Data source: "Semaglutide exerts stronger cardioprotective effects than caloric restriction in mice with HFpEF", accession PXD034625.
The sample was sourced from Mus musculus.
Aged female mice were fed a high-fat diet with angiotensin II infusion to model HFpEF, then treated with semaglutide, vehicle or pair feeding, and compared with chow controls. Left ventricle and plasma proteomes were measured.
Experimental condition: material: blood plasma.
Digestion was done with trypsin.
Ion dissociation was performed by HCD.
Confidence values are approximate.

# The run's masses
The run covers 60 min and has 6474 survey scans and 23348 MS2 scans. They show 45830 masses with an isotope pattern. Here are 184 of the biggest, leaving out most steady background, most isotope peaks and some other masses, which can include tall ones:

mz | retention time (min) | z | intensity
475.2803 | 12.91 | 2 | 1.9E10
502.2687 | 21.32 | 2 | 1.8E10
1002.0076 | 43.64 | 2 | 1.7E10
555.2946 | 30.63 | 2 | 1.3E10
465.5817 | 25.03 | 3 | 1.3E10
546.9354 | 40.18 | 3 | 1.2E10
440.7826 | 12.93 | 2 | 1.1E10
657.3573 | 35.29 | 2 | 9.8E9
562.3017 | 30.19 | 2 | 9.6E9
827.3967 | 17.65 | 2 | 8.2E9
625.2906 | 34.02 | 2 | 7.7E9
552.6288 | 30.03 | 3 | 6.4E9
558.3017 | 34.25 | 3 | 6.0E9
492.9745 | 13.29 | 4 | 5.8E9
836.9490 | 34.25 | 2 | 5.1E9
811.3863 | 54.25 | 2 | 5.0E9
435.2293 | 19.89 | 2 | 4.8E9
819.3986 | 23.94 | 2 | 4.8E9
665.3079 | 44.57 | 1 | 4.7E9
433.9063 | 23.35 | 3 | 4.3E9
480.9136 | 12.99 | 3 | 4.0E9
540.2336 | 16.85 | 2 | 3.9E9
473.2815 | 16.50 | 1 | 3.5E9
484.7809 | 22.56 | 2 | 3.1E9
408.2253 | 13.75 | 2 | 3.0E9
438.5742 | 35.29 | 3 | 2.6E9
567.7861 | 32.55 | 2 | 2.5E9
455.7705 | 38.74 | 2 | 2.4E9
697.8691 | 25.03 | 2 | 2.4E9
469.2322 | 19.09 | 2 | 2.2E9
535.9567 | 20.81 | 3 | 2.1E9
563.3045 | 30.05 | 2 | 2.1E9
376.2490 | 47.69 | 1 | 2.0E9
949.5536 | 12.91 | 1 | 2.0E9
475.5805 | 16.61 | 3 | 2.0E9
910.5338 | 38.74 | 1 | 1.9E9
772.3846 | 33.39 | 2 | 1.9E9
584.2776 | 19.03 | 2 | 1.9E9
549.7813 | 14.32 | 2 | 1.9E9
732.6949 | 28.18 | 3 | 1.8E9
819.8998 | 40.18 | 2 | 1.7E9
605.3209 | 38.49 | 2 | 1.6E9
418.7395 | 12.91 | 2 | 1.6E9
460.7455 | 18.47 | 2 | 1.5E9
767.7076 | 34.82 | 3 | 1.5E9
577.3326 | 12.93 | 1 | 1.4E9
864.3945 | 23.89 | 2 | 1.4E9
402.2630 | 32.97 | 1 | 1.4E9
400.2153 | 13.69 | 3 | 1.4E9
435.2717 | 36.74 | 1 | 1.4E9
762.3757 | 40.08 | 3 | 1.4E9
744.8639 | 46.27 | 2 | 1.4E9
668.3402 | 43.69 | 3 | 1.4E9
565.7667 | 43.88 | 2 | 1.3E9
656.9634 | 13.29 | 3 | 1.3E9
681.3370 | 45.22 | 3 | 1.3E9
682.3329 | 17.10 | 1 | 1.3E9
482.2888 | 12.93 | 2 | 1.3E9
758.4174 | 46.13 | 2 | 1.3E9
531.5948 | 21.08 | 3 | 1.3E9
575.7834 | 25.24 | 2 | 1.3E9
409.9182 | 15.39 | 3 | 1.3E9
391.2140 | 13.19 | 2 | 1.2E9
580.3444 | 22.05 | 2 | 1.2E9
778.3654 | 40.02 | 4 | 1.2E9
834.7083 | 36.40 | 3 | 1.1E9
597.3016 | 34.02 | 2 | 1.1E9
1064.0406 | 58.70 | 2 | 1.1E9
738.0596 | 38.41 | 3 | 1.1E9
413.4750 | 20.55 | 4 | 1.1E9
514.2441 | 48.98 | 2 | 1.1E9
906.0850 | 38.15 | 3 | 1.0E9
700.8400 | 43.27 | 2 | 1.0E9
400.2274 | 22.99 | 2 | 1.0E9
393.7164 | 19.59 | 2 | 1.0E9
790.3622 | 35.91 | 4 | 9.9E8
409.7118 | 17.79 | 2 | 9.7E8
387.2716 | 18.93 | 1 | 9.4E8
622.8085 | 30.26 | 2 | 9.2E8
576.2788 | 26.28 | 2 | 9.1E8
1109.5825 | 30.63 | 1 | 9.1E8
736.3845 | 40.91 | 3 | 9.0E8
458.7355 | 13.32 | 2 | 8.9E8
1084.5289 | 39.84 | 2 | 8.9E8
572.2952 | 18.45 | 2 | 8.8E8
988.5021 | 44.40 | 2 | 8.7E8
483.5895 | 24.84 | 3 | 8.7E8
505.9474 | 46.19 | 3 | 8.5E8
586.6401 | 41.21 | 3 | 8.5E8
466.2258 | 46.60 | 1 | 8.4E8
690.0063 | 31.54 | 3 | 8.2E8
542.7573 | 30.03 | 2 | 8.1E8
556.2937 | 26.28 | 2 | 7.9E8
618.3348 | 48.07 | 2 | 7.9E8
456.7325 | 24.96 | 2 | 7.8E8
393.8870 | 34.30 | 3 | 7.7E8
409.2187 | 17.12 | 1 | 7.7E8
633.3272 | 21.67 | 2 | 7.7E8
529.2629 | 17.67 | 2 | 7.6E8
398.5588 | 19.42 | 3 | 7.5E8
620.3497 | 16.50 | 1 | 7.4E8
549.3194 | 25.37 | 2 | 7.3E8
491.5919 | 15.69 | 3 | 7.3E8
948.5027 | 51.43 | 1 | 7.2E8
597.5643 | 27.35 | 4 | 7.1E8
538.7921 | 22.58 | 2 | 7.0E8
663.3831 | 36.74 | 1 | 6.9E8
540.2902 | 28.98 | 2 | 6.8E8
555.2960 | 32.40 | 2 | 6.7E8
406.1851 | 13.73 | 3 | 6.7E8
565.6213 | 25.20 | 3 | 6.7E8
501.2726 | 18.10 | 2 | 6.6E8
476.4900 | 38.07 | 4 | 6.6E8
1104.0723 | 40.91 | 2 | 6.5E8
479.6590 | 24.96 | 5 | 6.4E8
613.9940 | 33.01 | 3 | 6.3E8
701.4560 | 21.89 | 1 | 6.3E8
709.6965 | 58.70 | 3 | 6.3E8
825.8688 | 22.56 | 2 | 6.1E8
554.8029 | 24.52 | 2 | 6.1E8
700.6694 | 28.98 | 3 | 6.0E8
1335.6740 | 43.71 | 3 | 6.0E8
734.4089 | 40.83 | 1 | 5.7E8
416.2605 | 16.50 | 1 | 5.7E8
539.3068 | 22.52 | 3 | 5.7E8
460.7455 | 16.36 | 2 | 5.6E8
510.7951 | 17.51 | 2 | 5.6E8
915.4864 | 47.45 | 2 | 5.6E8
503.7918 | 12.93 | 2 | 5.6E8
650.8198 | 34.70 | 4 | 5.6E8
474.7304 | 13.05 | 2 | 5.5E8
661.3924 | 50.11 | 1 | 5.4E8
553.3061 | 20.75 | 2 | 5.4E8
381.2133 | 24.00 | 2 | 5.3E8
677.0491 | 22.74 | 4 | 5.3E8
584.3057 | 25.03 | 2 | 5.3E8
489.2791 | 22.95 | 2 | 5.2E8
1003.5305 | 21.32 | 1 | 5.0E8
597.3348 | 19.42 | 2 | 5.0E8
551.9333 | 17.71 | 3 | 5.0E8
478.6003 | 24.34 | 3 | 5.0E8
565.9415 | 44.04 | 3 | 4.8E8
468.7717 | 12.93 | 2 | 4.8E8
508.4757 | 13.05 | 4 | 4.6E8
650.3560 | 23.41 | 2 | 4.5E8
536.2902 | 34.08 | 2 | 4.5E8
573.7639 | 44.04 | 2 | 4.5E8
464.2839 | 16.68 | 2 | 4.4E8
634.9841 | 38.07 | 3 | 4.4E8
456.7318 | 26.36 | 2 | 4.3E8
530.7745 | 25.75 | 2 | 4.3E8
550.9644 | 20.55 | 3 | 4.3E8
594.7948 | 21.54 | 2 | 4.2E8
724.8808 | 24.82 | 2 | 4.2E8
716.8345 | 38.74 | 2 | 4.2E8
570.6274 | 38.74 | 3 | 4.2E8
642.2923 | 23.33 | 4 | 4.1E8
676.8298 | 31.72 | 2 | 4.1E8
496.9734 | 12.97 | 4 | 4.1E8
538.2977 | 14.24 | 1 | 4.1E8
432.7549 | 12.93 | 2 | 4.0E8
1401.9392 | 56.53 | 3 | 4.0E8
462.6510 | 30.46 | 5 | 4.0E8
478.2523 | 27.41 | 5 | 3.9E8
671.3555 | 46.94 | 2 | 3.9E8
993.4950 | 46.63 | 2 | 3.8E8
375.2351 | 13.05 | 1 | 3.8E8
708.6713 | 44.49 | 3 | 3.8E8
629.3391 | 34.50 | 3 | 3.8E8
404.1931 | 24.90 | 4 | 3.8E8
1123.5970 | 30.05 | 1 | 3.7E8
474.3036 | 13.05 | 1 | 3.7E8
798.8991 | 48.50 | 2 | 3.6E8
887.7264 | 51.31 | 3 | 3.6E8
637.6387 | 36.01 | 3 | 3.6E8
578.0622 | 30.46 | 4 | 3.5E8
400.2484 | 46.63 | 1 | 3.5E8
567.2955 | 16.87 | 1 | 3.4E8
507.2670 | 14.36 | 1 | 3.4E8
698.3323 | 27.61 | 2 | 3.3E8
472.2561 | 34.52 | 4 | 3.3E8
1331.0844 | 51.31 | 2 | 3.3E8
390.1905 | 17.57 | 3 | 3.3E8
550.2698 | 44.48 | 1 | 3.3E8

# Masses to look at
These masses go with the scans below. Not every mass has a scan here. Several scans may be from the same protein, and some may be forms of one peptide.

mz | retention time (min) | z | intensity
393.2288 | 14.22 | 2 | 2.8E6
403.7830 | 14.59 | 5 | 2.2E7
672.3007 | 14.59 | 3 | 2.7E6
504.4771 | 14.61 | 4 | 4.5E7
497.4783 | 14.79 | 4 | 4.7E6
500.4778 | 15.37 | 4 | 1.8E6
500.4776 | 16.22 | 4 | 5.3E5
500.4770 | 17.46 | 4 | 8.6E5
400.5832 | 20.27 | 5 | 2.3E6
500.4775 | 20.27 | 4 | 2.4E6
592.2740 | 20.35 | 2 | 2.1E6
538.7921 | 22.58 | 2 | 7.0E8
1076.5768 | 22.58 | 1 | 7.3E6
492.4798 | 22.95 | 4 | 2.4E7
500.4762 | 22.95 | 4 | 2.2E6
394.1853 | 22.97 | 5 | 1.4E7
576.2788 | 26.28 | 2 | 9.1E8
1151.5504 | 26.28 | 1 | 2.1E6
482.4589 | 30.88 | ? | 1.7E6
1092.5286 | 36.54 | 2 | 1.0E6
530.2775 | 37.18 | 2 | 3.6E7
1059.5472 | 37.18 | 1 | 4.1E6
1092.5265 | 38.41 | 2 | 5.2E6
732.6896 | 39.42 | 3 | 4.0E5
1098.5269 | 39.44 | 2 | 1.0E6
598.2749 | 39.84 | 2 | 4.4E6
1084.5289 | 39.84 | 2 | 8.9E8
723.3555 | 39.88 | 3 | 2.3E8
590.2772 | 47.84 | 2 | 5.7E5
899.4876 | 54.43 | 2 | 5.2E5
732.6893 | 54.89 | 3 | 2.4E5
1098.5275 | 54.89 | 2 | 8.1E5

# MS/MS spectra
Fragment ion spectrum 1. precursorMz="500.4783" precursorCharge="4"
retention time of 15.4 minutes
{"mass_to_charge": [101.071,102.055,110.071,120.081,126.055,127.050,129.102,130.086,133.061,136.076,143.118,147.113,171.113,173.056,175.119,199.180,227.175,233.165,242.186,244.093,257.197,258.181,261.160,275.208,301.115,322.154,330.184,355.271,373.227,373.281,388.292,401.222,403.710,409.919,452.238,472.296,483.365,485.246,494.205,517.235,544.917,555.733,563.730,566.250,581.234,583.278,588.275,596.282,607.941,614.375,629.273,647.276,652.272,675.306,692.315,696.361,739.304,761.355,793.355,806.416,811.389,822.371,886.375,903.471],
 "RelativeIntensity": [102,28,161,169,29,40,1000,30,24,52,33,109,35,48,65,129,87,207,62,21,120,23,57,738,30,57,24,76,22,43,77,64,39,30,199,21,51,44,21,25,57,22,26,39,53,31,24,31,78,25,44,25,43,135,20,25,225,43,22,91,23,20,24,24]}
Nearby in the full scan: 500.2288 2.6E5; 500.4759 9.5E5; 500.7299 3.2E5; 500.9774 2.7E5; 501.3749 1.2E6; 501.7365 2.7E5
Match: IGDQW[+15.9949]DKQHDLGHMM[+15.9949]R
Match probability: 35%
Runners-up: other - 65%
Protein: Fibronectin (Fn1, P11276), if the peptide is right
Assigned peaks:
  110.071 Imm-H
  101.071 Imm-Q
  175.119 y1
  322.154 y2
  629.273 y15 3+
  761.355 y12-CH4SO 2+
  171.113 b2
  143.118 a2
  583.278 y5-CH4SO
  696.361 y6-CH4SO
  647.276 y5
  811.389 y7-CH4SO
  793.355 y12 2+
  692.315 y11 2+

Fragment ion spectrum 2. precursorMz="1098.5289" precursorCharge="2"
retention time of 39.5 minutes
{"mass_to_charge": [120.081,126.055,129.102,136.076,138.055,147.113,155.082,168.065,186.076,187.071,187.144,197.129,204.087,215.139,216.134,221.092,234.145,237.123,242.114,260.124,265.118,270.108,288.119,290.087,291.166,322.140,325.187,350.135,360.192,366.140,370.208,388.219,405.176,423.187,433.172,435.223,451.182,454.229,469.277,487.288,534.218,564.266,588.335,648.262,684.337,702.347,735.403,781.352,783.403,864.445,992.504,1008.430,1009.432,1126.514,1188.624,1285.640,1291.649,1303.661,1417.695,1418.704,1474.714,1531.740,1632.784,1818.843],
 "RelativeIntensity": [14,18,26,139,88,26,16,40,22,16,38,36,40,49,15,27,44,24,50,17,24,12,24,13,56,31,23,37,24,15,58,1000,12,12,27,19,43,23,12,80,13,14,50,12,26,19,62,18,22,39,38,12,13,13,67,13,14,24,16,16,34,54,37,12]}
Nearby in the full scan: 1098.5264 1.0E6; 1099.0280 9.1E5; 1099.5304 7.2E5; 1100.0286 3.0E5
Match: ITYGETGGNS[+27.9949]PVQEFTVPGSK
Match probability: 90%
Runners-up: -
Protein: Fibronectin (Fn1, P11276)
Assigned peaks:
  388.219 y4
  136.076 Imm-Y
  487.288 y5
  1188.624 y11
  735.403 y7
  370.208 y4-H2O
  291.166 y3
  1531.740 y15
  588.335 y6
  242.114 int PGS
  215.139 b2
  234.145 y2
  451.182 int TYGE
  864.445 y8
  187.144 a2
  992.504 y9
  350.135 int YGE
  1632.784 y16
  197.129 b2-H2O
  1474.714 y14
  322.140 int TYG
  221.092 int YG
  147.113 y1
  129.102 y1-H2O
  360.192 b3-H2O
  265.118 int TY
  1303.661 y12
  237.123 int TY-CO
  288.119 int GET
  325.187 int PVQ
  454.229 int PVQE
  702.347 int PVQEFT
  435.223 b4
  1418.704 y13 iso1
  1417.695 y13
  187.071 int GE
  155.082 int PG
  216.134 y2-H2O
  564.266 b5
  120.081 Imm-F
  1285.640 y12-H2O
  1009.432 b10 iso1
  405.176 int QEF
  270.108 int GET-H2O
  1008.430 b10
  1818.843 y18
  469.277 y5-H2O

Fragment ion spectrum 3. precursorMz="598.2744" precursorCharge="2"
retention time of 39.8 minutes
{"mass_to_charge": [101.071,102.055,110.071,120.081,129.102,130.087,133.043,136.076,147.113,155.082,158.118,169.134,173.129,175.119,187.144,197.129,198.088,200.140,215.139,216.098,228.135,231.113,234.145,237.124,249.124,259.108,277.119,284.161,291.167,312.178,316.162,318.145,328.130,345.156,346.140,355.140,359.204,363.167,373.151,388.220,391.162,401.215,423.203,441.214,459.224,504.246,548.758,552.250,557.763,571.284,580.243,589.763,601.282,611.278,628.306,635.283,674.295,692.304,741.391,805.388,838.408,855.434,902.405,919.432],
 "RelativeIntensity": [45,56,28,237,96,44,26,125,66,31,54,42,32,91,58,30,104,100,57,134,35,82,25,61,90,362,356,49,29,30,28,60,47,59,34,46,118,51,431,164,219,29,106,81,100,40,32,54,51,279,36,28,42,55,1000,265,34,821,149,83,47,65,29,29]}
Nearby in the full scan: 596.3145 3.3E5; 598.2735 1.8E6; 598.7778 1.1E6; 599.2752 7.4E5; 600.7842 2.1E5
Match: [+27.9949]-FTNIGPDTM[+15.9949]R
Match probability: 80%
Runners-up: FT[+27.9949]NIGPDTM[+15.9949]R - 10%
Localization is not certain.
Protein: Fibronectin (Fn1, P11276)
Assigned peaks (best match):
  628.306 y6-CH4SO
  692.304 y6
  373.151 b3-H2O
  259.108 b2-H2O
  277.119 b2
  571.284 y5-CH4SO
  635.283 y5
  120.081 Imm-F
  391.162 b3
  741.391 y7-CH4SO
  216.098 int TN
  359.204 y3-CH4SO
  423.203 y3
  198.088 int TN-H2O
  200.140 int NI-CO
  175.119 y1
  249.124 a2
  805.388 y7
  855.434 y8-CH4SO
  318.145 y5 2+
  363.167 a3
  504.246 b4
  228.135 int NI
  674.295 y6-H2O
  155.082 int GP
  919.432 y8
  902.405 y8-NH3
  589.763 parent-NH3 2+

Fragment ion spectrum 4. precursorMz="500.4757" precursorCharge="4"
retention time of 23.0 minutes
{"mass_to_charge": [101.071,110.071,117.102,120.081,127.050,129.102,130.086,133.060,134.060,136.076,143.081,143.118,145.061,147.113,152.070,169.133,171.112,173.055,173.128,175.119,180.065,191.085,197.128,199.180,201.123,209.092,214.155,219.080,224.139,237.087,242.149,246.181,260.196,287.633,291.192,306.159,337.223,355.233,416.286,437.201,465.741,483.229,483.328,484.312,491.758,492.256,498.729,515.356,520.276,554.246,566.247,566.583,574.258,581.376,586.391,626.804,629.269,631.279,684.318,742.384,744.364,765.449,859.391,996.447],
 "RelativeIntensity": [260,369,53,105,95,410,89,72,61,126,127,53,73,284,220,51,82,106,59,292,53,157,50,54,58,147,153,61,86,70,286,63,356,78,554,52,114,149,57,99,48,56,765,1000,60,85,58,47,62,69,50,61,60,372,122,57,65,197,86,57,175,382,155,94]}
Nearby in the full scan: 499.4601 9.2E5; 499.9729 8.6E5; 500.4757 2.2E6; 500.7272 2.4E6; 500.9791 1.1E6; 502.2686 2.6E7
Match: IGDQW[+31.9898]DKQHDLGHMMR
Match probability: 85%
Runners-up: other - 15%
Protein: Fibronectin (Fn1, P11276)
Assigned peaks:
  110.071 Imm-H
  175.119 y1
  101.071 Imm-Q
  631.279 y5
  744.364 y6
  859.391 y7
  437.201 y3
  996.447 y8
  684.318 y11 2+
  171.112 b2
  287.633 y4 2+
  554.246 y9-NH3 2+
  629.269 y15 3+
  574.258 y4
  498.729 y8 2+
  626.804 y10 2+
  143.118 a2
  306.159 y2

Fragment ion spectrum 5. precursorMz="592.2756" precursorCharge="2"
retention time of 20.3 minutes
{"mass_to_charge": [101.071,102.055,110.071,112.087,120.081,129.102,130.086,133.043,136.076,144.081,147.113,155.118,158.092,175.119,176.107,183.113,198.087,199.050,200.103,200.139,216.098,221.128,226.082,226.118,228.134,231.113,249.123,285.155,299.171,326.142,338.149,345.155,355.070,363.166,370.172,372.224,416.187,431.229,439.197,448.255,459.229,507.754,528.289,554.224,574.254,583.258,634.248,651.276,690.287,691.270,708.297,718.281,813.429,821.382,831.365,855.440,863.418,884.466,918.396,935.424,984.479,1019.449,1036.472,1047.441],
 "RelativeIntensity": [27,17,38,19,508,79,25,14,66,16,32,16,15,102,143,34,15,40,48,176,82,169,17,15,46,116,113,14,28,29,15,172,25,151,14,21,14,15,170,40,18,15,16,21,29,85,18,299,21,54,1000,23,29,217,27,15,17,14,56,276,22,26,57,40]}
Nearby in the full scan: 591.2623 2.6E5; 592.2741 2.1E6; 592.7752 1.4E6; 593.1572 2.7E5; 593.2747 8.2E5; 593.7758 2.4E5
Match: FTNIGPDTM[+31.9898]R
Match probability: 90%
Runners-up: -
Protein: Fibronectin (Fn1, P11276)
Assigned peaks:
  708.297 y6
  120.081 Imm-F
  651.276 y5
  935.424 y8
  821.382 y7
  200.139 int NI-CO
  345.155 b3-H2O
  439.197 y3
  221.128 a2
  363.166 b3
  231.113 b2-H2O
  249.123 b2
  175.119 y1
  216.098 int TN
  1036.472 y9
  918.396 y8-NH3
  691.270 y6-NH3
  228.134 int NI
  326.142 y5 2+
  1019.449 y9-NH3
  690.287 y6-H2O
  554.224 y4
  112.087 Imm-R-NH3
  634.248 y5-NH3
  198.087 int TN-H2O
  338.149 y2
  158.092 y1-NH3
  285.155 int NIG

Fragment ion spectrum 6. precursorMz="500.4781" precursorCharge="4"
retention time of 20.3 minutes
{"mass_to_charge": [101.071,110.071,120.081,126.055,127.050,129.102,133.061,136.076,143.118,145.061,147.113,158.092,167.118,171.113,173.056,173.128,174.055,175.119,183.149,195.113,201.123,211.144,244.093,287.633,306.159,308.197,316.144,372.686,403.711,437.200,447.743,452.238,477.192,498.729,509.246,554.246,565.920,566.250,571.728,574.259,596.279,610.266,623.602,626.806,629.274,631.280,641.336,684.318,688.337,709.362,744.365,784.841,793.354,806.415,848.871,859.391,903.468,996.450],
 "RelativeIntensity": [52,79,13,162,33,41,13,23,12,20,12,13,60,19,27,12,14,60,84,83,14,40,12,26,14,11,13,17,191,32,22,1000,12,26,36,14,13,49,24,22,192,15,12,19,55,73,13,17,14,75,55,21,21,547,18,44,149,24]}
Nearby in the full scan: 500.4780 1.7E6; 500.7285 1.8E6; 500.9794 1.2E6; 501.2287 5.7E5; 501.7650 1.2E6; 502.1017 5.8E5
The same precursor as scan 4, but 3 min earlier. The peaks in common include scan 4's y5, y6, y7, y8, y8 2+, y10 2+, y11 2+ and y15 3+.
Match: IGDQW[+31.9898]DKQHDLGHMMR
Match probability: 90%
Runners-up: -
Protein: Fibronectin (Fn1, P11276)
Assigned peaks:
  110.071 Imm-H
  631.280 y5
  175.119 y1
  744.365 y6
  629.274 y15 3+
  101.071 Imm-Q
  859.391 y7
  437.200 y3
  287.633 y4 2+
  498.729 y8 2+
  996.450 y8
  574.259 y4
  784.841 y12-NH3 2+
  793.354 y12 2+
  171.113 b2
  626.806 y10 2+
  848.871 y13-NH3 2+
  684.318 y11 2+
  372.686 y6 2+
  610.266 y14 3+
  306.159 y2
  554.246 y9-NH3 2+
  316.144 y5 2+
  158.092 y1-NH3
  143.118 a2

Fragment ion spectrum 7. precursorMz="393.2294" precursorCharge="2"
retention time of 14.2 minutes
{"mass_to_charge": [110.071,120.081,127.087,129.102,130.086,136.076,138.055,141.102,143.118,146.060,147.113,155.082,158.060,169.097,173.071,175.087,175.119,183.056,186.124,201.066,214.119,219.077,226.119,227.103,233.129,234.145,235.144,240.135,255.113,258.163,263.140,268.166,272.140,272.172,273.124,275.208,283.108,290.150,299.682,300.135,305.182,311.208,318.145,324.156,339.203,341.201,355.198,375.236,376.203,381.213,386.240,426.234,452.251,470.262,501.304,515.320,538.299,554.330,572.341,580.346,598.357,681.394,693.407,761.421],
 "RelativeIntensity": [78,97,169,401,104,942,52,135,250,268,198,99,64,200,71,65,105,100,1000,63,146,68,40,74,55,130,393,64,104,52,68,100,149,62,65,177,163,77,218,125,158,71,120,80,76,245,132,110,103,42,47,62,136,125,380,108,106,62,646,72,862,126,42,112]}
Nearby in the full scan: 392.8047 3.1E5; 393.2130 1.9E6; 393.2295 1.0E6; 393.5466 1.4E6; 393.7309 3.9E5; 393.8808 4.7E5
Match: NVGPLASK
Match probability: 98%
Runners-up: -
Protein: Fibronectin (Fn1, P11276)
Assigned peaks:
  186.124 a2
  572.341 y6
  129.102 y1-H2O
  147.113 y1
  305.182 y3
  214.119 b2
  234.145 y2
  515.320 y5
  130.086 y1-NH3
  268.166 int GPL
  339.203 int GPLA
  554.330 y6-H2O
  258.163 y5 2+

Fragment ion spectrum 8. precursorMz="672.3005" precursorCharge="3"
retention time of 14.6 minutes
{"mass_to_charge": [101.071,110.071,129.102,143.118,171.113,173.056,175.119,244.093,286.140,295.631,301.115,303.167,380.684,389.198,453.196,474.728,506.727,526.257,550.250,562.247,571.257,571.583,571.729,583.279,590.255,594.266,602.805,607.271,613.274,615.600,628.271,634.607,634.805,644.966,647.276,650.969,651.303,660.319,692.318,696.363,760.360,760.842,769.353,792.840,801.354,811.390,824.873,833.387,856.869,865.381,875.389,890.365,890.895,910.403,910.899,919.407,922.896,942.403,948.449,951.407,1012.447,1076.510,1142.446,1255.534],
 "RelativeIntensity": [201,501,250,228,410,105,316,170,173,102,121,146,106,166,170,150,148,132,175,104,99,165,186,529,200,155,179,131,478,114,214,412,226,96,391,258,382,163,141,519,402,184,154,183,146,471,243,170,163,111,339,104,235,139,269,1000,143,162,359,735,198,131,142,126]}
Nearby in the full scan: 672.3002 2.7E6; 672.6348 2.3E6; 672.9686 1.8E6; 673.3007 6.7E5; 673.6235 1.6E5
Match: IGDQW[+31.9898]DKQHDLGHMM[+15.9949]R
Match probability: 50%
Runners-up: IGDQW[+31.9898]DKQHDLGHM[+15.9949]MR - 40%
Localization is not certain.
Protein: Fibronectin (Fn1, P11276)
Assigned peaks (best match):
  919.407 y15-CH4SO 2+
  951.407 y15 2+
  583.279 y5-CH4SO
  696.363 y6-CH4SO
  110.071 Imm-H
  811.390 y7-CH4SO
  634.607 y15 3+
  171.113 b2
  760.360 y6
  647.276 y5
  651.303 parent-CH4SO 3+ iso1
  948.449 y8-CH4SO
  875.389 b7
  175.119 y1
  650.969 parent-CH4SO 3+
  890.895 y14-CH4SO 2+
  143.118 a2
  634.805 y10 2+
  628.271 b10 2+
  101.071 Imm-Q
  590.255 y4
  1012.447 y8
  792.840 y12-NH3 2+
  602.805 y10-CH4SO 2+
  286.140 b3
  453.196 y3
  833.387 y13-CH4SO 2+
  244.093 int DQ
  389.198 y3-CH4SO
  660.319 y11-CH4SO 2+
  856.869 y13-NH3 2+
  942.403 y15-H2O 2+
  769.353 y12-CH4SO 2+
  474.728 y8-CH4SO 2+
  506.727 y8 2+
  801.354 y12 2+
  922.896 y14 2+
  692.318 y11 2+
  526.257 y4-CH4SO
  1076.510 y9-CH4SO
  1255.534 b10
  301.115 int GDQ
  615.600 y14 3+
  865.381 y13 2+
  380.684 y6 2+
  173.056 int GD
  562.247 b9-NH3 2+
  295.631 y4 2+

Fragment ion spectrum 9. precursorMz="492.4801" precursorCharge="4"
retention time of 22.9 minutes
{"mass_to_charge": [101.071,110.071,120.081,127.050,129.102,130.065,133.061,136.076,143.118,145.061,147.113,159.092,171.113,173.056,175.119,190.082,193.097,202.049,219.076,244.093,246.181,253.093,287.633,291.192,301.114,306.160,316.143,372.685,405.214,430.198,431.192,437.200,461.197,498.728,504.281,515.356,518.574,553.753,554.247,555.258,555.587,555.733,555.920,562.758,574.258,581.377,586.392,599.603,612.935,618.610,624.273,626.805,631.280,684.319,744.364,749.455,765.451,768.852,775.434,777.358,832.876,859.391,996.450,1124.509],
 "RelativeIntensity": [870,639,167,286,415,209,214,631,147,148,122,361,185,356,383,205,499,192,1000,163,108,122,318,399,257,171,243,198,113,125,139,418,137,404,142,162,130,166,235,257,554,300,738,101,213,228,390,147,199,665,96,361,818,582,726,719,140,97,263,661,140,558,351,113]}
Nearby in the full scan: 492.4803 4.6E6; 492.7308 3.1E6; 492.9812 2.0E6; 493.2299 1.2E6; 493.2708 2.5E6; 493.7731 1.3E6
Compared with scan 4, this peptide measures about 31.98 Da lighter. The peaks in common include scan 4's y4 2+, y5, y6, y7, y8, y8 2+, y10 2+ and y11 2+. Moved by the same mass, divided by the ion's charge: scan 4's y15 3+ to 618.610.
Match: IGDQWDKQHDLGHMMR
Match probability: 99%
Runners-up: -
Protein: Fibronectin (Fn1, P11276)
Assigned peaks:
  101.071 Imm-Q
  631.280 y5
  744.364 y6
  618.610 y15 3+
  777.358 y12 2+
  110.071 Imm-H
  684.319 y11 2+
  859.391 y7
  437.200 y3
  498.728 y8 2+
  175.119 y1
  159.092 Imm-W
  626.805 y10 2+
  173.056 int GD
  996.450 y8
  287.633 y4 2+
  301.114 int GDQ
  316.143 y5 2+
  554.247 y9-NH3 2+
  574.258 y4
  372.685 y6 2+
  171.113 b2
  306.160 y2
  553.753 y9-H2O 2+
  244.093 int DQ
  145.061 int GD-CO
  143.118 a2
  599.603 y14 3+
  832.876 y13-NH3 2+
  518.574 y12 3+
  430.198 y7 2+
  253.093 int HD
  1124.509 y9
  562.758 y9 2+
  768.852 y12-NH3 2+

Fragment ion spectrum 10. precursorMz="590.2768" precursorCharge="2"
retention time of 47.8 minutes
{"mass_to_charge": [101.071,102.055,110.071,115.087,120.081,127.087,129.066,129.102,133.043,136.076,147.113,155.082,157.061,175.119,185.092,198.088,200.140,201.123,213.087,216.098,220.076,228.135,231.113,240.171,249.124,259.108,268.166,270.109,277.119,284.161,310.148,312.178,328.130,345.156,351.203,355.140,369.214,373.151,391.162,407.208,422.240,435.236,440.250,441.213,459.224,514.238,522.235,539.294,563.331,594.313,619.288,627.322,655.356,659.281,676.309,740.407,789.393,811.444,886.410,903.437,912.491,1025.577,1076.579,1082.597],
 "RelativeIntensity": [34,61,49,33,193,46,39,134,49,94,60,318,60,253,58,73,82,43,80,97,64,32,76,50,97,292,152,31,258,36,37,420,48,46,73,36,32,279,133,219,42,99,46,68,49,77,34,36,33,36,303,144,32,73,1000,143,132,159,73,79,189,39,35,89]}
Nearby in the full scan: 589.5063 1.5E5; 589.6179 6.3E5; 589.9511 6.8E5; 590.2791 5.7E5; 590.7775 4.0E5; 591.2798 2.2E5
Match: [+27.9949]-FTNIGPDTMR
Match probability: 75%
Runners-up: FT[+27.9949]NIGPDTMR - 10%
Localization is not certain.
Protein: Fibronectin (Fn1, P11276)
Assigned peaks (best match):
  676.309 y6
  155.082 int GP
  619.288 y5
  259.108 b2-H2O
  373.151 b3-H2O
  277.119 b2
  175.119 y1
  407.208 y3
  120.081 Imm-F
  268.166 int IGP
  391.162 b3
  789.393 y7
  216.098 int TN
  249.124 a2
  200.140 int NI-CO
  213.087 int PD
  903.437 y8
  198.088 int TN-H2O
  659.281 y6-NH3
  886.410 y8-NH3
  185.092 int PD-CO
  127.087 int GP-CO
  310.148 y5 2+
  522.235 y4
  228.135 int NI
  270.109 int GPD

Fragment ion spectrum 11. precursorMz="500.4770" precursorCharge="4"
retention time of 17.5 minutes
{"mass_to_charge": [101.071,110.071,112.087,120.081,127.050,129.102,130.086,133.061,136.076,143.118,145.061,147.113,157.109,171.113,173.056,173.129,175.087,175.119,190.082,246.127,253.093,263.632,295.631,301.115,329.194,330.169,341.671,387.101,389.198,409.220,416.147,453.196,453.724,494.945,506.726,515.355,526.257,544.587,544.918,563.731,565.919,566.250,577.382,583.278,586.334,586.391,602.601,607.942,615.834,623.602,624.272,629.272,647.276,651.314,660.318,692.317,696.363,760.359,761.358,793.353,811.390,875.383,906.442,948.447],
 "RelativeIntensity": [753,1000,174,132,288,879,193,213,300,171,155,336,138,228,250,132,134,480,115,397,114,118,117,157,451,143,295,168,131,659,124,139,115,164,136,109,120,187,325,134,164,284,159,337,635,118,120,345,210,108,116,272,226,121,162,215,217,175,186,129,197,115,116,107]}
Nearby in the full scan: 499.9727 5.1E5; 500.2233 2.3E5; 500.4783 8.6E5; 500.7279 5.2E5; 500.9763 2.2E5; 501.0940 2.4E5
Match: IGDQW[+15.9949]DKQHDLGHM[+15.9949]MR
Match probability: 45%
Runners-up: IGDQW[+15.9949]DKQHDLGHMM[+15.9949]R - 40%
Localization is not certain.
Protein: Fibronectin (Fn1, P11276)
Assigned peaks (best match):
  110.071 Imm-H
  101.071 Imm-Q
  175.119 y1
  583.278 y5-CH4SO
  629.272 y15 3+
  171.113 b2
  647.276 y5
  696.363 y6-CH4SO
  692.317 y11 2+
  811.390 y7-CH4SO
  761.358 y12-CH4SO 2+
  760.359 y6
  112.087 Imm-R-NH3
  143.118 a2
  660.318 y11-CH4SO 2+
  301.115 int GDQ
  453.196 y3
  157.109 y1-H2O
  506.726 y8 2+
  389.198 y3-CH4SO
  793.353 y12 2+
  526.257 y4-CH4SO
  263.632 y4-CH4SO 2+
  295.631 y4 2+
  875.383 y7
  948.447 y8-CH4SO

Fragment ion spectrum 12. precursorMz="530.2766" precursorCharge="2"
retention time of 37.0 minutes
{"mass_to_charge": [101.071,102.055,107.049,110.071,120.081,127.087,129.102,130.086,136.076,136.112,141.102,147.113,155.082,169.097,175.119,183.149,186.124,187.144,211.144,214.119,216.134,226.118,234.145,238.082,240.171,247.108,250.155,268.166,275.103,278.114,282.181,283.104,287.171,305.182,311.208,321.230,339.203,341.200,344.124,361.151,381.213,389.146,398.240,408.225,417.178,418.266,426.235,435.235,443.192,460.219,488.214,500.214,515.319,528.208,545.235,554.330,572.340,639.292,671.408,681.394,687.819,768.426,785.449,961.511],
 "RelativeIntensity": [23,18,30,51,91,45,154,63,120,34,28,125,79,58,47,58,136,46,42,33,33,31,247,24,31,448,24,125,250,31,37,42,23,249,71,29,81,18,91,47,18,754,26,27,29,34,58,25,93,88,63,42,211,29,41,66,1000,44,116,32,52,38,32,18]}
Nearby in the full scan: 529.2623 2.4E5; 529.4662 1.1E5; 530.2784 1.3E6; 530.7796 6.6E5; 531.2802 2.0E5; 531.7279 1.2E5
Compared with scan 7, the neutral mass is about 274.09 Da heavier. The peaks in common include scan 7's y1, y2, y3, y5 and y6. Shifted by that mass: that scan's b2 to 488.214 (b4 here).
Match: [-17.0265]-QYNVGPLASK
Match probability: 99%
Runners-up: -
Protein: Fibronectin (Fn1, P11276)
Assigned peaks:
  572.340 y6
  389.146 b3
  247.108 a2
  275.103 b2
  305.182 y3
  234.145 y2
  515.319 y5
  129.102 y1-H2O
  186.124 int NV-CO
  147.113 y1
  268.166 int GPL
  136.076 Imm-Y
  671.408 y7
  460.219 a4
  339.203 int GPLA
  155.082 int GP
  554.330 y6-H2O
  130.086 y1-NH3
  488.214 b4
  183.149 int PL-CO
  361.151 a3
  127.087 int GP-CO
  211.144 int PL
  545.235 b5
  768.426 y8-NH3
  282.181 int PLA
  418.266 y4
  214.119 int NV
  216.134 y2-H2O
  785.449 y8
  278.114 int YN
  528.208 b5-NH3
  287.171 y3-H2O
  101.071 Imm-Q

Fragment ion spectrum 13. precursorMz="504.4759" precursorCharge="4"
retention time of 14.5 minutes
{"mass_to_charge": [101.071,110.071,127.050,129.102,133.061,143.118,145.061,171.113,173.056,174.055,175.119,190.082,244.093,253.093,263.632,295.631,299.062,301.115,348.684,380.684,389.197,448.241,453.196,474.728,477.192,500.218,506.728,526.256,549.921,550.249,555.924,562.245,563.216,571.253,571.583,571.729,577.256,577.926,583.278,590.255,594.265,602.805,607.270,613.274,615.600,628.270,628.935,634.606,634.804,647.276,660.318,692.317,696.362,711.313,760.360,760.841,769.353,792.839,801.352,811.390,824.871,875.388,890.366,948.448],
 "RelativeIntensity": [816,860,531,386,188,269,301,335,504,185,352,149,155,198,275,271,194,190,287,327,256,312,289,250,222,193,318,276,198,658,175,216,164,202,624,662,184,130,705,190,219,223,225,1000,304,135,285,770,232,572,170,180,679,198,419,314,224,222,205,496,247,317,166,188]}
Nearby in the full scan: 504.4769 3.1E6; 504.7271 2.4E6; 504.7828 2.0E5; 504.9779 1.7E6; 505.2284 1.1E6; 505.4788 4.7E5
Match: IGDQW[+31.9898]DKQHDLGHMM[+15.9949]R
Match probability: 45%
Runners-up: IGDQW[+31.9898]DKQHDLGHM[+15.9949]MR - 45%
Localization is not certain.
Protein: Fibronectin (Fn1, P11276)
Assigned peaks (best match):
  110.071 Imm-H
  101.071 Imm-Q
  634.606 y15 3+
  583.278 y5-CH4SO
  696.362 y6-CH4SO
  647.276 y5
  811.390 y7-CH4SO
  760.360 y6
  175.119 y1
  171.113 b2
  380.684 y6 2+
  506.728 y8 2+
  875.388 b7
  615.600 y14 3+
  453.196 y3
  348.684 y6-CH4SO 2+
  526.256 y4-CH4SO
  263.632 y4-CH4SO 2+
  295.631 y4 2+
  143.118 a2
  389.197 y3-CH4SO
  474.728 y8-CH4SO 2+
  634.804 y10 2+
  769.353 y12-CH4SO 2+
  602.805 y10-CH4SO 2+
  792.839 y12-NH3 2+
  562.245 b9-NH3 2+
  801.352 y12 2+
  500.218 parent-NH3 4+
  301.115 int GDQ
  590.255 y4
  948.448 y8-CH4SO
  577.256 y13 3+
  692.317 y11 2+
  660.318 y11-CH4SO 2+
  628.270 b10 2+

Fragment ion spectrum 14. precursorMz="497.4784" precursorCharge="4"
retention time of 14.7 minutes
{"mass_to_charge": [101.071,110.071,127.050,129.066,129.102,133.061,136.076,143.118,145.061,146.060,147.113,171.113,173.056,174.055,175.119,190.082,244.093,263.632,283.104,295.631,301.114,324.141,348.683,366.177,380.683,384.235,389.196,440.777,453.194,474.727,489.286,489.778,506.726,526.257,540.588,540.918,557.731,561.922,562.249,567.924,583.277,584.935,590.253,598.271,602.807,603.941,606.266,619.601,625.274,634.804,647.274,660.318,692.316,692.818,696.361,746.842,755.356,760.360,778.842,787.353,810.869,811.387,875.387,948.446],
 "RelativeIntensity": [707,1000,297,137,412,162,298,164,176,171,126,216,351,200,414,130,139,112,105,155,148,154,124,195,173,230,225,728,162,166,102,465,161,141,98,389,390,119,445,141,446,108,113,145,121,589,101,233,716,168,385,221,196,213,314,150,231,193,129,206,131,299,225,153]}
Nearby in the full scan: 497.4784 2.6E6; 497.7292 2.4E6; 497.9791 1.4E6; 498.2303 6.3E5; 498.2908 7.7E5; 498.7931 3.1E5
Match: IGDQW[+3.9949]DKQHDLGHM[+15.9949]MR
Match probability: 45%
Runners-up: IGDQW[+3.9949]DKQHDLGHMM[+15.9949]R - 45%
Localization is not certain.
Protein: Fibronectin (Fn1, P11276)
Assigned peaks (best match):
  110.071 Imm-H
  625.274 y15 3+
  101.071 Imm-Q
  583.277 y5-CH4SO
  175.119 y1
  647.274 y5
  696.361 y6-CH4SO
  811.387 y7-CH4SO
  755.356 y12-CH4SO 2+
  389.196 y3-CH4SO
  875.387 y7
  660.318 y11-CH4SO 2+
  171.113 b2
  692.818 y11 2+ iso1
  787.353 y12 2+
  692.316 y11 2+
  366.177 int HDL
  760.360 y6
  380.683 y6 2+
  634.804 y10 2+
  474.727 y8-CH4SO 2+
  143.118 a2
  453.194 y3
  506.726 y8 2+
  295.631 y4 2+
  324.141 y5 2+
  948.446 y8-CH4SO
  301.114 int GDQ
  526.257 y4-CH4SO
  567.924 y13 3+
  778.842 y12-NH3 2+
  348.683 y6-CH4SO 2+
  602.807 y10-CH4SO 2+
  590.253 y4
  263.632 y4-CH4SO 2+
  606.266 y14 3+

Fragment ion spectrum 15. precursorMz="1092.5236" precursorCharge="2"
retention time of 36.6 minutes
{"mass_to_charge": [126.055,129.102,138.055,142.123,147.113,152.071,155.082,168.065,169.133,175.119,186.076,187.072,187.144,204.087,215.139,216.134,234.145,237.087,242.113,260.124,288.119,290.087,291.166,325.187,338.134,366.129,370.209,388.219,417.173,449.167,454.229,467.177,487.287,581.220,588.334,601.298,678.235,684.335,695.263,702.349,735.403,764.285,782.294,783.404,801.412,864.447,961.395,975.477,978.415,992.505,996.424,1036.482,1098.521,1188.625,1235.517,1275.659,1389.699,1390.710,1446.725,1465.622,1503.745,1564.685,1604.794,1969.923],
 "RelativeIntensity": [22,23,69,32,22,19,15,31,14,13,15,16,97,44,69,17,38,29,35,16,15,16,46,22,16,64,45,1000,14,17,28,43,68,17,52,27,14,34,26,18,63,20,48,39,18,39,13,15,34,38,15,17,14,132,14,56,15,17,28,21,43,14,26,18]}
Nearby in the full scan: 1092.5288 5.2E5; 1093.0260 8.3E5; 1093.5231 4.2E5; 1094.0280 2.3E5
Match: no peptide assigned

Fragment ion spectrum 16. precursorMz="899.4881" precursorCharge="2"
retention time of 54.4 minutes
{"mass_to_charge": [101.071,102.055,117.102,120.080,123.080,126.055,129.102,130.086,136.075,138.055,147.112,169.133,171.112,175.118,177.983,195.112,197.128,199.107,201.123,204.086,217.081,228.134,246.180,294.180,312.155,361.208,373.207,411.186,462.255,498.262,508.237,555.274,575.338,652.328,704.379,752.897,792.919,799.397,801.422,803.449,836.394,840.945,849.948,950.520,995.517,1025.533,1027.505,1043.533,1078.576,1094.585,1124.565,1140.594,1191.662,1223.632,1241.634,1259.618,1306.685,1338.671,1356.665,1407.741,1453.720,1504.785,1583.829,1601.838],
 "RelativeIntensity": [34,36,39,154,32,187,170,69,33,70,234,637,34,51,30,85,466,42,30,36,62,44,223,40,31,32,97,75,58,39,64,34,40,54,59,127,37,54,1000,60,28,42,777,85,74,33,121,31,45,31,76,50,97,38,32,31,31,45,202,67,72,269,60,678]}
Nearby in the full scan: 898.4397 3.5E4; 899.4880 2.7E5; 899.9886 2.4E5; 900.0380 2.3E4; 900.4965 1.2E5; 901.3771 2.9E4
Match: VPPPTDLQFVELTDVK
Match probability: 99%
Runners-up: -
Protein: Fibronectin (Fn1, P11276)
Assigned peaks:
  801.422 y14 2+
  849.948 y15 2+
  1601.838 y14
  169.133 a2
  197.128 b2
  1504.785 y13
  147.112 y1
  246.180 y2
  129.102 y1-H2O
  120.080 Imm-F
  752.897 y13 2+
  1191.662 y10
  950.520 y8
  195.112 int PP
  411.186 int PPTD
  995.517 b9
  130.086 y1-NH3
  1407.741 y12
  508.237 int PPPTD
  217.081 int TD
  1583.829 y14-H2O
  803.449 y7
  704.379 y6
  462.255 y4
  652.328 int PPTDLQ
  1078.576 y9
  199.107 int PT
  840.945 y15-H2O 2+
  575.338 y5
  294.180 b3
  1223.632 b11
  102.055 Imm-E
  101.071 Imm-Q
  555.274 int PTDLQ
  171.112 int PT-CO
  361.208 y3
  1306.685 y11
  1094.585 b10

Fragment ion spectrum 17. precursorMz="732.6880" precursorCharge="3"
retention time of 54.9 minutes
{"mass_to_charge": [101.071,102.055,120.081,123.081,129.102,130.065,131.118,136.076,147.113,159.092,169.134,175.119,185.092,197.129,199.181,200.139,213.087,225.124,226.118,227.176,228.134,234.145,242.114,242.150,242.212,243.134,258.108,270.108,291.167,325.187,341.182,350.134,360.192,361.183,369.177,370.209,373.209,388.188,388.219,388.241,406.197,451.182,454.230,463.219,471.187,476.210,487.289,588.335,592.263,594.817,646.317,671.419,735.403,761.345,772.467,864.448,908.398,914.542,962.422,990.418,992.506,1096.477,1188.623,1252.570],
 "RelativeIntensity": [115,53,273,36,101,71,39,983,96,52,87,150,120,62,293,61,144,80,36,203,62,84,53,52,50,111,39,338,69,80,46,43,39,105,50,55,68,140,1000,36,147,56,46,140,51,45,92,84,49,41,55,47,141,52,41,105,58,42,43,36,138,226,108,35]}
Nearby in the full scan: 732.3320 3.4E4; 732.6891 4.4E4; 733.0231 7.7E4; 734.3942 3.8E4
The same neutral mass as scan 2, at another charge, but 15 min later. A modification may sit on another residue here, which would move the fragments between the two sites. Recurring here: that scan's y3, y4, y5, y6, y7, y8, y9 and y11.
Match: [+27.9949]-ITYGETGGNSPVQEFTVPGSK
Match probability: 85%
Runners-up: IT[+27.9949]YGETGGNSPVQEFTVPGSK - 5%
Localization is not certain.
Protein: Fibronectin (Fn1, P11276)
Assigned peaks (best match):
  388.219 y4
  136.076 Imm-Y
  120.081 Imm-F
  406.197 b3
  735.403 y7
  388.188 b3-H2O
  463.219 b4
  992.506 y9
  185.092 int SP
  101.071 Imm-Q
  243.134 b2
  1188.623 y11
  864.448 y8
  129.102 y1-H2O
  147.113 y1
  487.289 y5
  169.134 int PV-CO
  234.145 y2
  588.335 y6
  325.187 int PVQ
  225.124 b2-H2O
  291.167 y3
  197.129 int PV
  228.134 int VQ
  200.139 int VQ-CO
  451.182 int TYGE
  370.209 y4-H2O
  102.055 Imm-E
  242.114 int PGS
  592.263 b5
  341.182 int VPGS
  454.230 int PVQE
  350.134 int YGE
  594.817 y11 2+
  258.108 int QE
  990.418 b10-H2O

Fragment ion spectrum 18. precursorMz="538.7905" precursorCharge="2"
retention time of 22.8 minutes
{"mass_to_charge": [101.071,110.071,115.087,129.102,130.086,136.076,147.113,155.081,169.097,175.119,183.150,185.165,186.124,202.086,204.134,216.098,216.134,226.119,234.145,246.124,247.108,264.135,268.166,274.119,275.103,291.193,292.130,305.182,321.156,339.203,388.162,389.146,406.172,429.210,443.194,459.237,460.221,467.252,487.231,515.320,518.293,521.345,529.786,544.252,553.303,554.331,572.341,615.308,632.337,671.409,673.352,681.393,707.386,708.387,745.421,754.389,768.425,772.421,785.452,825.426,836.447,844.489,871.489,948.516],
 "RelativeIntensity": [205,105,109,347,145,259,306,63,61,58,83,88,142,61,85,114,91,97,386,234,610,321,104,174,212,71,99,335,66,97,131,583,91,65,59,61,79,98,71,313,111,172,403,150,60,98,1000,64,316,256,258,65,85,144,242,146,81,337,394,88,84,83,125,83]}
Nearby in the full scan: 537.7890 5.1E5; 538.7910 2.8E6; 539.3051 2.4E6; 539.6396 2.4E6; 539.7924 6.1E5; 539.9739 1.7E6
Against scan 12, the neutral mass is about 17.03 Da heavier. The peaks in common include scan 12's y1, y2, y3, y5, y6, y7 and y8. Shifted by that mass: scan 12's b2 to 292.130, b3 to 406.172.
Match: QYNVGPLASK
Match probability: 99%
Runners-up: -
Protein: Fibronectin (Fn1, P11276)
Assigned peaks:
  572.341 y6
  389.146 b3-NH3
  529.786 parent-H2O 2+
  785.452 y8
  234.145 y2
  129.102 y1-H2O
  305.182 y3
  264.135 a2
  515.320 y5
  147.113 y1
  136.076 Imm-Y
  671.409 y7
  275.103 b2-NH3
  101.071 a1
  274.119 b2-H2O
  544.252 b5-H2O
  754.389 b7-H2O
  130.086 y1-NH3
  388.162 b3-H2O
  268.166 int GPL
  292.130 b2
  554.331 y6-H2O
  339.203 int GPLA
  406.172 b3
  216.134 y2-H2O
  825.426 b8-H2O
  948.516 y9
  768.425 y8-NH3
  487.231 b4-H2O
  155.081 int GP

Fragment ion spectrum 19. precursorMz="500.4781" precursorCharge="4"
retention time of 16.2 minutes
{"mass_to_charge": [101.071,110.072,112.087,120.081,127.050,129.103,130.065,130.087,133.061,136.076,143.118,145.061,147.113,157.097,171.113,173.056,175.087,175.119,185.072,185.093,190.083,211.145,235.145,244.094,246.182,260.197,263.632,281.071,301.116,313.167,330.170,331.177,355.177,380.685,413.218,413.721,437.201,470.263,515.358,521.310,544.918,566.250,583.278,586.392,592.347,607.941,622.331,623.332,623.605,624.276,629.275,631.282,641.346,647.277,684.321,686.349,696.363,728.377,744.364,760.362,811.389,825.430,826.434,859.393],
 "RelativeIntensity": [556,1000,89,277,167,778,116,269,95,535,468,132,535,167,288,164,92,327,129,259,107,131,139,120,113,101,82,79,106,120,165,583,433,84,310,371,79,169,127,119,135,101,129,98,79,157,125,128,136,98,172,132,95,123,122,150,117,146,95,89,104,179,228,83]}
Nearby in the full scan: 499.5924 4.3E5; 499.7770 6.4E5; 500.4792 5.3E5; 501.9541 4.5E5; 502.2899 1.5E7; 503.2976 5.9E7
Match: IGDQW[+15.9949]DKQHDLGHM[+15.9949]MR
Match probability: 10%
Runners-up: IGDQW[+15.9949]DKQH[+15.9949]DLGHMMR - 10%; IGDQW[+15.9949]DKQHDLGH[+15.9949]MMR - 10%; IGDQW[+15.9949]DKQHDLGHMM[+15.9949]R - 10%; other - 60%
Localization is not certain.
Protein: Fibronectin (Fn1, P11276), if the peptide is right
Assigned peaks (best match):
  110.072 Imm-H
  101.071 Imm-Q
  143.118 a2
  175.119 y1
  171.113 b2
  629.275 y15 3+
  583.278 y5-CH4SO
  647.277 y5
  696.363 y6-CH4SO
  301.116 int GDQ
  811.389 y7-CH4SO
  760.362 y6
  112.087 Imm-R-NH3
  380.685 y6 2+
  859.393 b7

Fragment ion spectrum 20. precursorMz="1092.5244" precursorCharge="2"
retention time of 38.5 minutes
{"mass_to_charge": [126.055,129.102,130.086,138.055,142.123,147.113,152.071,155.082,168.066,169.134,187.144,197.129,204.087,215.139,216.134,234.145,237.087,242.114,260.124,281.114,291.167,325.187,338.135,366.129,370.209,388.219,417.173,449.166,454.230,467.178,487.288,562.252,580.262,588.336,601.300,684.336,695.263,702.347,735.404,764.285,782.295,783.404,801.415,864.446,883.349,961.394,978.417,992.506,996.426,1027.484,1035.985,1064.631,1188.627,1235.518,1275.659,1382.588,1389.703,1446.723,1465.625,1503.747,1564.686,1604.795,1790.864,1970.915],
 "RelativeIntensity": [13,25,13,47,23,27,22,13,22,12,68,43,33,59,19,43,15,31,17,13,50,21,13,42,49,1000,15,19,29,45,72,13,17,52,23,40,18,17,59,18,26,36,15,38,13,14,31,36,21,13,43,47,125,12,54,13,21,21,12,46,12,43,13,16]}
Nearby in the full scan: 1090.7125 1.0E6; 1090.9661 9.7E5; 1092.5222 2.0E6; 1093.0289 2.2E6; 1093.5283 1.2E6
Match: unassigned

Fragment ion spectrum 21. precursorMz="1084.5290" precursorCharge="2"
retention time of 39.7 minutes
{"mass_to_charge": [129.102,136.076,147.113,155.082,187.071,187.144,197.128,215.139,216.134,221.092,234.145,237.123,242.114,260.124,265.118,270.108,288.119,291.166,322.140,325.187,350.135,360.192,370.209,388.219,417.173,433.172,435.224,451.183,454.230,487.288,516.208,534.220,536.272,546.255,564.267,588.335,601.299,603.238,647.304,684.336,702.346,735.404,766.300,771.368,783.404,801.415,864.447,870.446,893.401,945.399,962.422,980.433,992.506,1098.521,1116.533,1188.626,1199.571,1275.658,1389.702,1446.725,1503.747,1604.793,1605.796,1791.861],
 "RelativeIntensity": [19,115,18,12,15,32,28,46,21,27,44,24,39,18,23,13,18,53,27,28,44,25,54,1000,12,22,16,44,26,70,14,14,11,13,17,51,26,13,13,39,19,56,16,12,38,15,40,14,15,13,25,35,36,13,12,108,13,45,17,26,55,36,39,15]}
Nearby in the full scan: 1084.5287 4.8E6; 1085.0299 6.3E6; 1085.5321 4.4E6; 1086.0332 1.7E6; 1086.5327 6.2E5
Relative to scan 17, this peptide measures about 28.00 Da lighter. Shared peaks include that scan's y3, y4, y5, y6, y7, y8, y9 and y11. Shifted by that mass: that scan's b2 to 215.139, b4 to 435.224, b5 to 564.267.
Match: ITYGETGGNSPVQEFTVPGSK
Match probability: 99%
Runners-up: -
Protein: Fibronectin (Fn1, P11276)
Assigned peaks:
  388.219 y4
  136.076 Imm-Y
  1188.626 y11
  487.288 y5
  735.404 y7
  1503.747 y15
  370.209 y4-H2O
  291.166 y3
  588.335 y6
  215.139 b2
  1275.658 y12
  234.145 y2
  451.183 int TYGE
  350.135 int YGE
  864.447 y8
  1605.796 y16 iso1
  242.114 int PGS
  1604.793 y16
  992.506 y9
  980.433 b10
  187.144 a2
  197.128 b2-H2O
  325.187 int PVQ
  322.140 int TYG
  221.092 int YG
  601.299 int PVQEF
  454.230 int PVQE
  1446.725 y14
  360.192 b3-H2O
  962.422 b10-H2O
  237.123 int TY-CO
  265.118 int TY
  216.134 y2-H2O
  129.102 y1-H2O
  702.346 int PVQEFT
  288.119 int GET
  147.113 y1
  564.267 b5
  1389.702 y13
  435.224 b4
  187.071 int GE
  893.401 b9
  647.304 b6-H2O
  546.255 b5-H2O
  270.108 int GET-H2O
  155.082 int PG
  536.272 a5

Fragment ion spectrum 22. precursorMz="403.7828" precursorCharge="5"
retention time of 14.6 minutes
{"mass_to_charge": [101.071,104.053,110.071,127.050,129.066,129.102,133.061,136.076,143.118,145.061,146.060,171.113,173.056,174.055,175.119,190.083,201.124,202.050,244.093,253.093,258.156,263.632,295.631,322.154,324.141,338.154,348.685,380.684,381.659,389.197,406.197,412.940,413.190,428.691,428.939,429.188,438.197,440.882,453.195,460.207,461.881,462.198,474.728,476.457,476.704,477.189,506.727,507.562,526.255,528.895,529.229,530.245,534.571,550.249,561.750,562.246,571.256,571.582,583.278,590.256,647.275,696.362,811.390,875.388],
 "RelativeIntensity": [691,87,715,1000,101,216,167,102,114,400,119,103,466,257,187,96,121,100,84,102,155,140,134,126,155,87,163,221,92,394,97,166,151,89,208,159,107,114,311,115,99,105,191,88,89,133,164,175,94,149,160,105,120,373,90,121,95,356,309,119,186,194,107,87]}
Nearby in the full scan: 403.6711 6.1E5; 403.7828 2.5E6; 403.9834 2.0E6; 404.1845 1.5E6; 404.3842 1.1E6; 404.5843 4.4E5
Relative to scan 6, the neutral mass is about 15.99 Da heavier. Shared peaks include scan 6's b2 and y1. Moved by the same mass, divided by the ion's charge: that scan's y2 to 322.154, y3 to 453.195, y4 to 590.256, y4 2+ to 295.631, y5 to 647.275.
Match: IGDQW[+31.9898]DKQHDLGHMM[+15.9949]R
Match probability: 75%
Runners-up: IGDQW[+31.9898]DKQHDLGHM[+15.9949]MR - 10%; other - 15%
Localization is not certain.
Protein: Fibronectin (Fn1, P11276), if the peptide is right
Assigned peaks (best match):
  110.071 Imm-H
  101.071 Imm-Q
  389.197 y3-CH4SO
  453.195 y3
  583.278 y5-CH4SO
  380.684 y6 2+
  696.362 y6-CH4SO
  474.728 y8-CH4SO 2+
  175.119 y1
  647.275 y5
  506.727 y8 2+
  348.685 y6-CH4SO 2+
  429.188 b7-H2O 2+
  324.141 y5 2+
  258.156 y2-CH4SO
  263.632 y4-CH4SO 2+
  295.631 y4 2+
  322.154 y2
  562.246 b9-NH3 2+
  534.571 y12 3+
  590.256 y4
  143.118 a2
  438.197 b7 2+
  811.390 y7-CH4SO
  462.198 int W[+31.9898]DK
  171.113 b2
  461.881 y11 3+
  526.255 y4-CH4SO
  561.750 b9-H2O 2+
  875.388 b7
  104.053 Imm-M
  338.154 y8 3+

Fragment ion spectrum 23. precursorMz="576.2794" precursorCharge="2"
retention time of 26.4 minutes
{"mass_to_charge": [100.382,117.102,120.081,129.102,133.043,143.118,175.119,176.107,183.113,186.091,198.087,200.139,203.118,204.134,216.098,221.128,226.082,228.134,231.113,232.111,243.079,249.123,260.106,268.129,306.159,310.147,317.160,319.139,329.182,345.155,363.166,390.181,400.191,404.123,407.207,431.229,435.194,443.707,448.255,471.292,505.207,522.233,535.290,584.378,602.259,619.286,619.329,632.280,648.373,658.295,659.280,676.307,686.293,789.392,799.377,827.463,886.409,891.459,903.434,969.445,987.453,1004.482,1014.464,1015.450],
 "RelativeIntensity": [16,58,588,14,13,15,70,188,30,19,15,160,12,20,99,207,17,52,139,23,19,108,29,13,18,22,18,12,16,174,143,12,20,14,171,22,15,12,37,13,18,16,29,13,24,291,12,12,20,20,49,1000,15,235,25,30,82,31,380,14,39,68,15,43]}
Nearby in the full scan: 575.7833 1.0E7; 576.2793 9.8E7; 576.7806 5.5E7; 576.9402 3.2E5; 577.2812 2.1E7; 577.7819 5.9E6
Compared with scan 5, the neutral mass is about 31.99 Da lighter. Shared peaks include that scan's b2, b3 and y1. Moved by the same mass, divided by the ion's charge: scan 5's y2 to 306.159, y3 to 407.207, y4 to 522.233, y5 to 619.286, y5 2+ to 310.147.
Match: FTNIGPDTMR
Match probability: 99%
Runners-up: -
Protein: Fibronectin (Fn1, P11276)
Assigned peaks:
  676.307 y6
  120.081 Imm-F
  903.434 y8
  619.286 y5
  789.392 y7
  221.128 a2
  345.155 b3-H2O
  407.207 y3
  200.139 int NI-CO
  363.166 b3
  231.113 b2-H2O
  249.123 b2
  216.098 int TN
  886.409 y8-NH3
  175.119 y1
  1004.482 y9
  228.134 int NI
  659.280 y6-NH3
  987.453 y9-NH3
  602.259 y5-NH3
  310.147 y5 2+
  658.295 y6-H2O
  306.159 y2
  505.207 y4-NH3
  522.233 y4
  329.182 int TNI
  198.087 int TN-H2O
  390.181 y3-NH3
  443.707 y8-NH3 2+

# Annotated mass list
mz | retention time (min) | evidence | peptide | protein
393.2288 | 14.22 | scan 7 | NVGPLASK | Fn1
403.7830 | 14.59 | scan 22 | IGDQW[+31.9898]DKQHDLGHMM[+15.9949]R (uncertain) | Fn1, if the peptide is right
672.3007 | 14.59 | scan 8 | IGDQW[+31.9898]DKQHDLGHMM[+15.9949]R (site uncertain) | Fn1
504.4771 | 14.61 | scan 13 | IGDQW[+31.9898]DKQHDLGHMM[+15.9949]R (site uncertain) | Fn1
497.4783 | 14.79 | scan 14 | IGDQW[+3.9949]DKQHDLGHM[+15.9949]MR (site uncertain) | Fn1
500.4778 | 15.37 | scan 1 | IGDQW[+15.9949]DKQHDLGHMM[+15.9949]R (only a guess) | Fn1, if the peptide is right
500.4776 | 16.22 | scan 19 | IGDQW[+15.9949]DKQHDLGHM[+15.9949]MR (only a guess) | Fn1, if the peptide is right
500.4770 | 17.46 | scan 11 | IGDQW[+15.9949]DKQHDLGHM[+15.9949]MR (site uncertain) | Fn1
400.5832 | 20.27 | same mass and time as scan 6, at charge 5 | IGDQW[+31.9898]DKQHDLGHMMR | Fn1
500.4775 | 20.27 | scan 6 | IGDQW[+31.9898]DKQHDLGHMMR | Fn1
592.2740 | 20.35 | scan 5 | FTNIGPDTM[+31.9898]R | Fn1
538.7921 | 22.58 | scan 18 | QYNVGPLASK | Fn1
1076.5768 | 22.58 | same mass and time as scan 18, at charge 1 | QYNVGPLASK | Fn1
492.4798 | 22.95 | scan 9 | IGDQWDKQHDLGHMMR | Fn1
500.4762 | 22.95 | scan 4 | IGDQW[+31.9898]DKQHDLGHMMR | Fn1
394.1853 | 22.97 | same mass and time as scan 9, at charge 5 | IGDQWDKQHDLGHMMR | Fn1
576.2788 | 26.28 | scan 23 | FTNIGPDTMR | Fn1
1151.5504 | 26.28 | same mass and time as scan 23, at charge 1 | FTNIGPDTMR | Fn1
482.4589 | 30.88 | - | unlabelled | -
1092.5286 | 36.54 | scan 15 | unlabelled | -
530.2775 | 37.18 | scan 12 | [-17.0265]-QYNVGPLASK | Fn1
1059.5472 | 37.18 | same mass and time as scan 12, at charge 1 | [-17.0265]-QYNVGPLASK | Fn1
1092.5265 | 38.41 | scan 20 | unlabelled | -
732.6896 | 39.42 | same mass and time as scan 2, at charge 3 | ITYGETGGNS[+27.9949]PVQEFTVPGSK | Fn1
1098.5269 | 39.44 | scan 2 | ITYGETGGNS[+27.9949]PVQEFTVPGSK | Fn1
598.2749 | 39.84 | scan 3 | [+27.9949]-FTNIGPDTM[+15.9949]R (site uncertain) | Fn1
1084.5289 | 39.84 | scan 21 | ITYGETGGNSPVQEFTVPGSK | Fn1
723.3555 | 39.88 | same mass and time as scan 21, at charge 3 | ITYGETGGNSPVQEFTVPGSK | Fn1
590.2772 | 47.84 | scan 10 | [+27.9949]-FTNIGPDTMR (site uncertain) | Fn1
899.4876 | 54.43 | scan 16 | VPPPTDLQFVELTDVK | Fn1
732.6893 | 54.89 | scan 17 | [+27.9949]-ITYGETGGNSPVQEFTVPGSK (site uncertain) | Fn1
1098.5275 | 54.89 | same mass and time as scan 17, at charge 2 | [+27.9949]-ITYGETGGNSPVQEFTVPGSK (site uncertain) | Fn1

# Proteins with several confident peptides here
- Scans 2, 3, 4, 5, 6, 7, 8, 9, 10, 11, 12, 13, 14, 16, 17, 18, 21 and 23: 6 peptides of Fibronectin (Fn1, P11276). These scans cover residues 480-495, 906-921, 1040-1049, 1365-1374 and 1570-1590 of its 2477 residues. Scans 1, 19 and 22 may belong here too.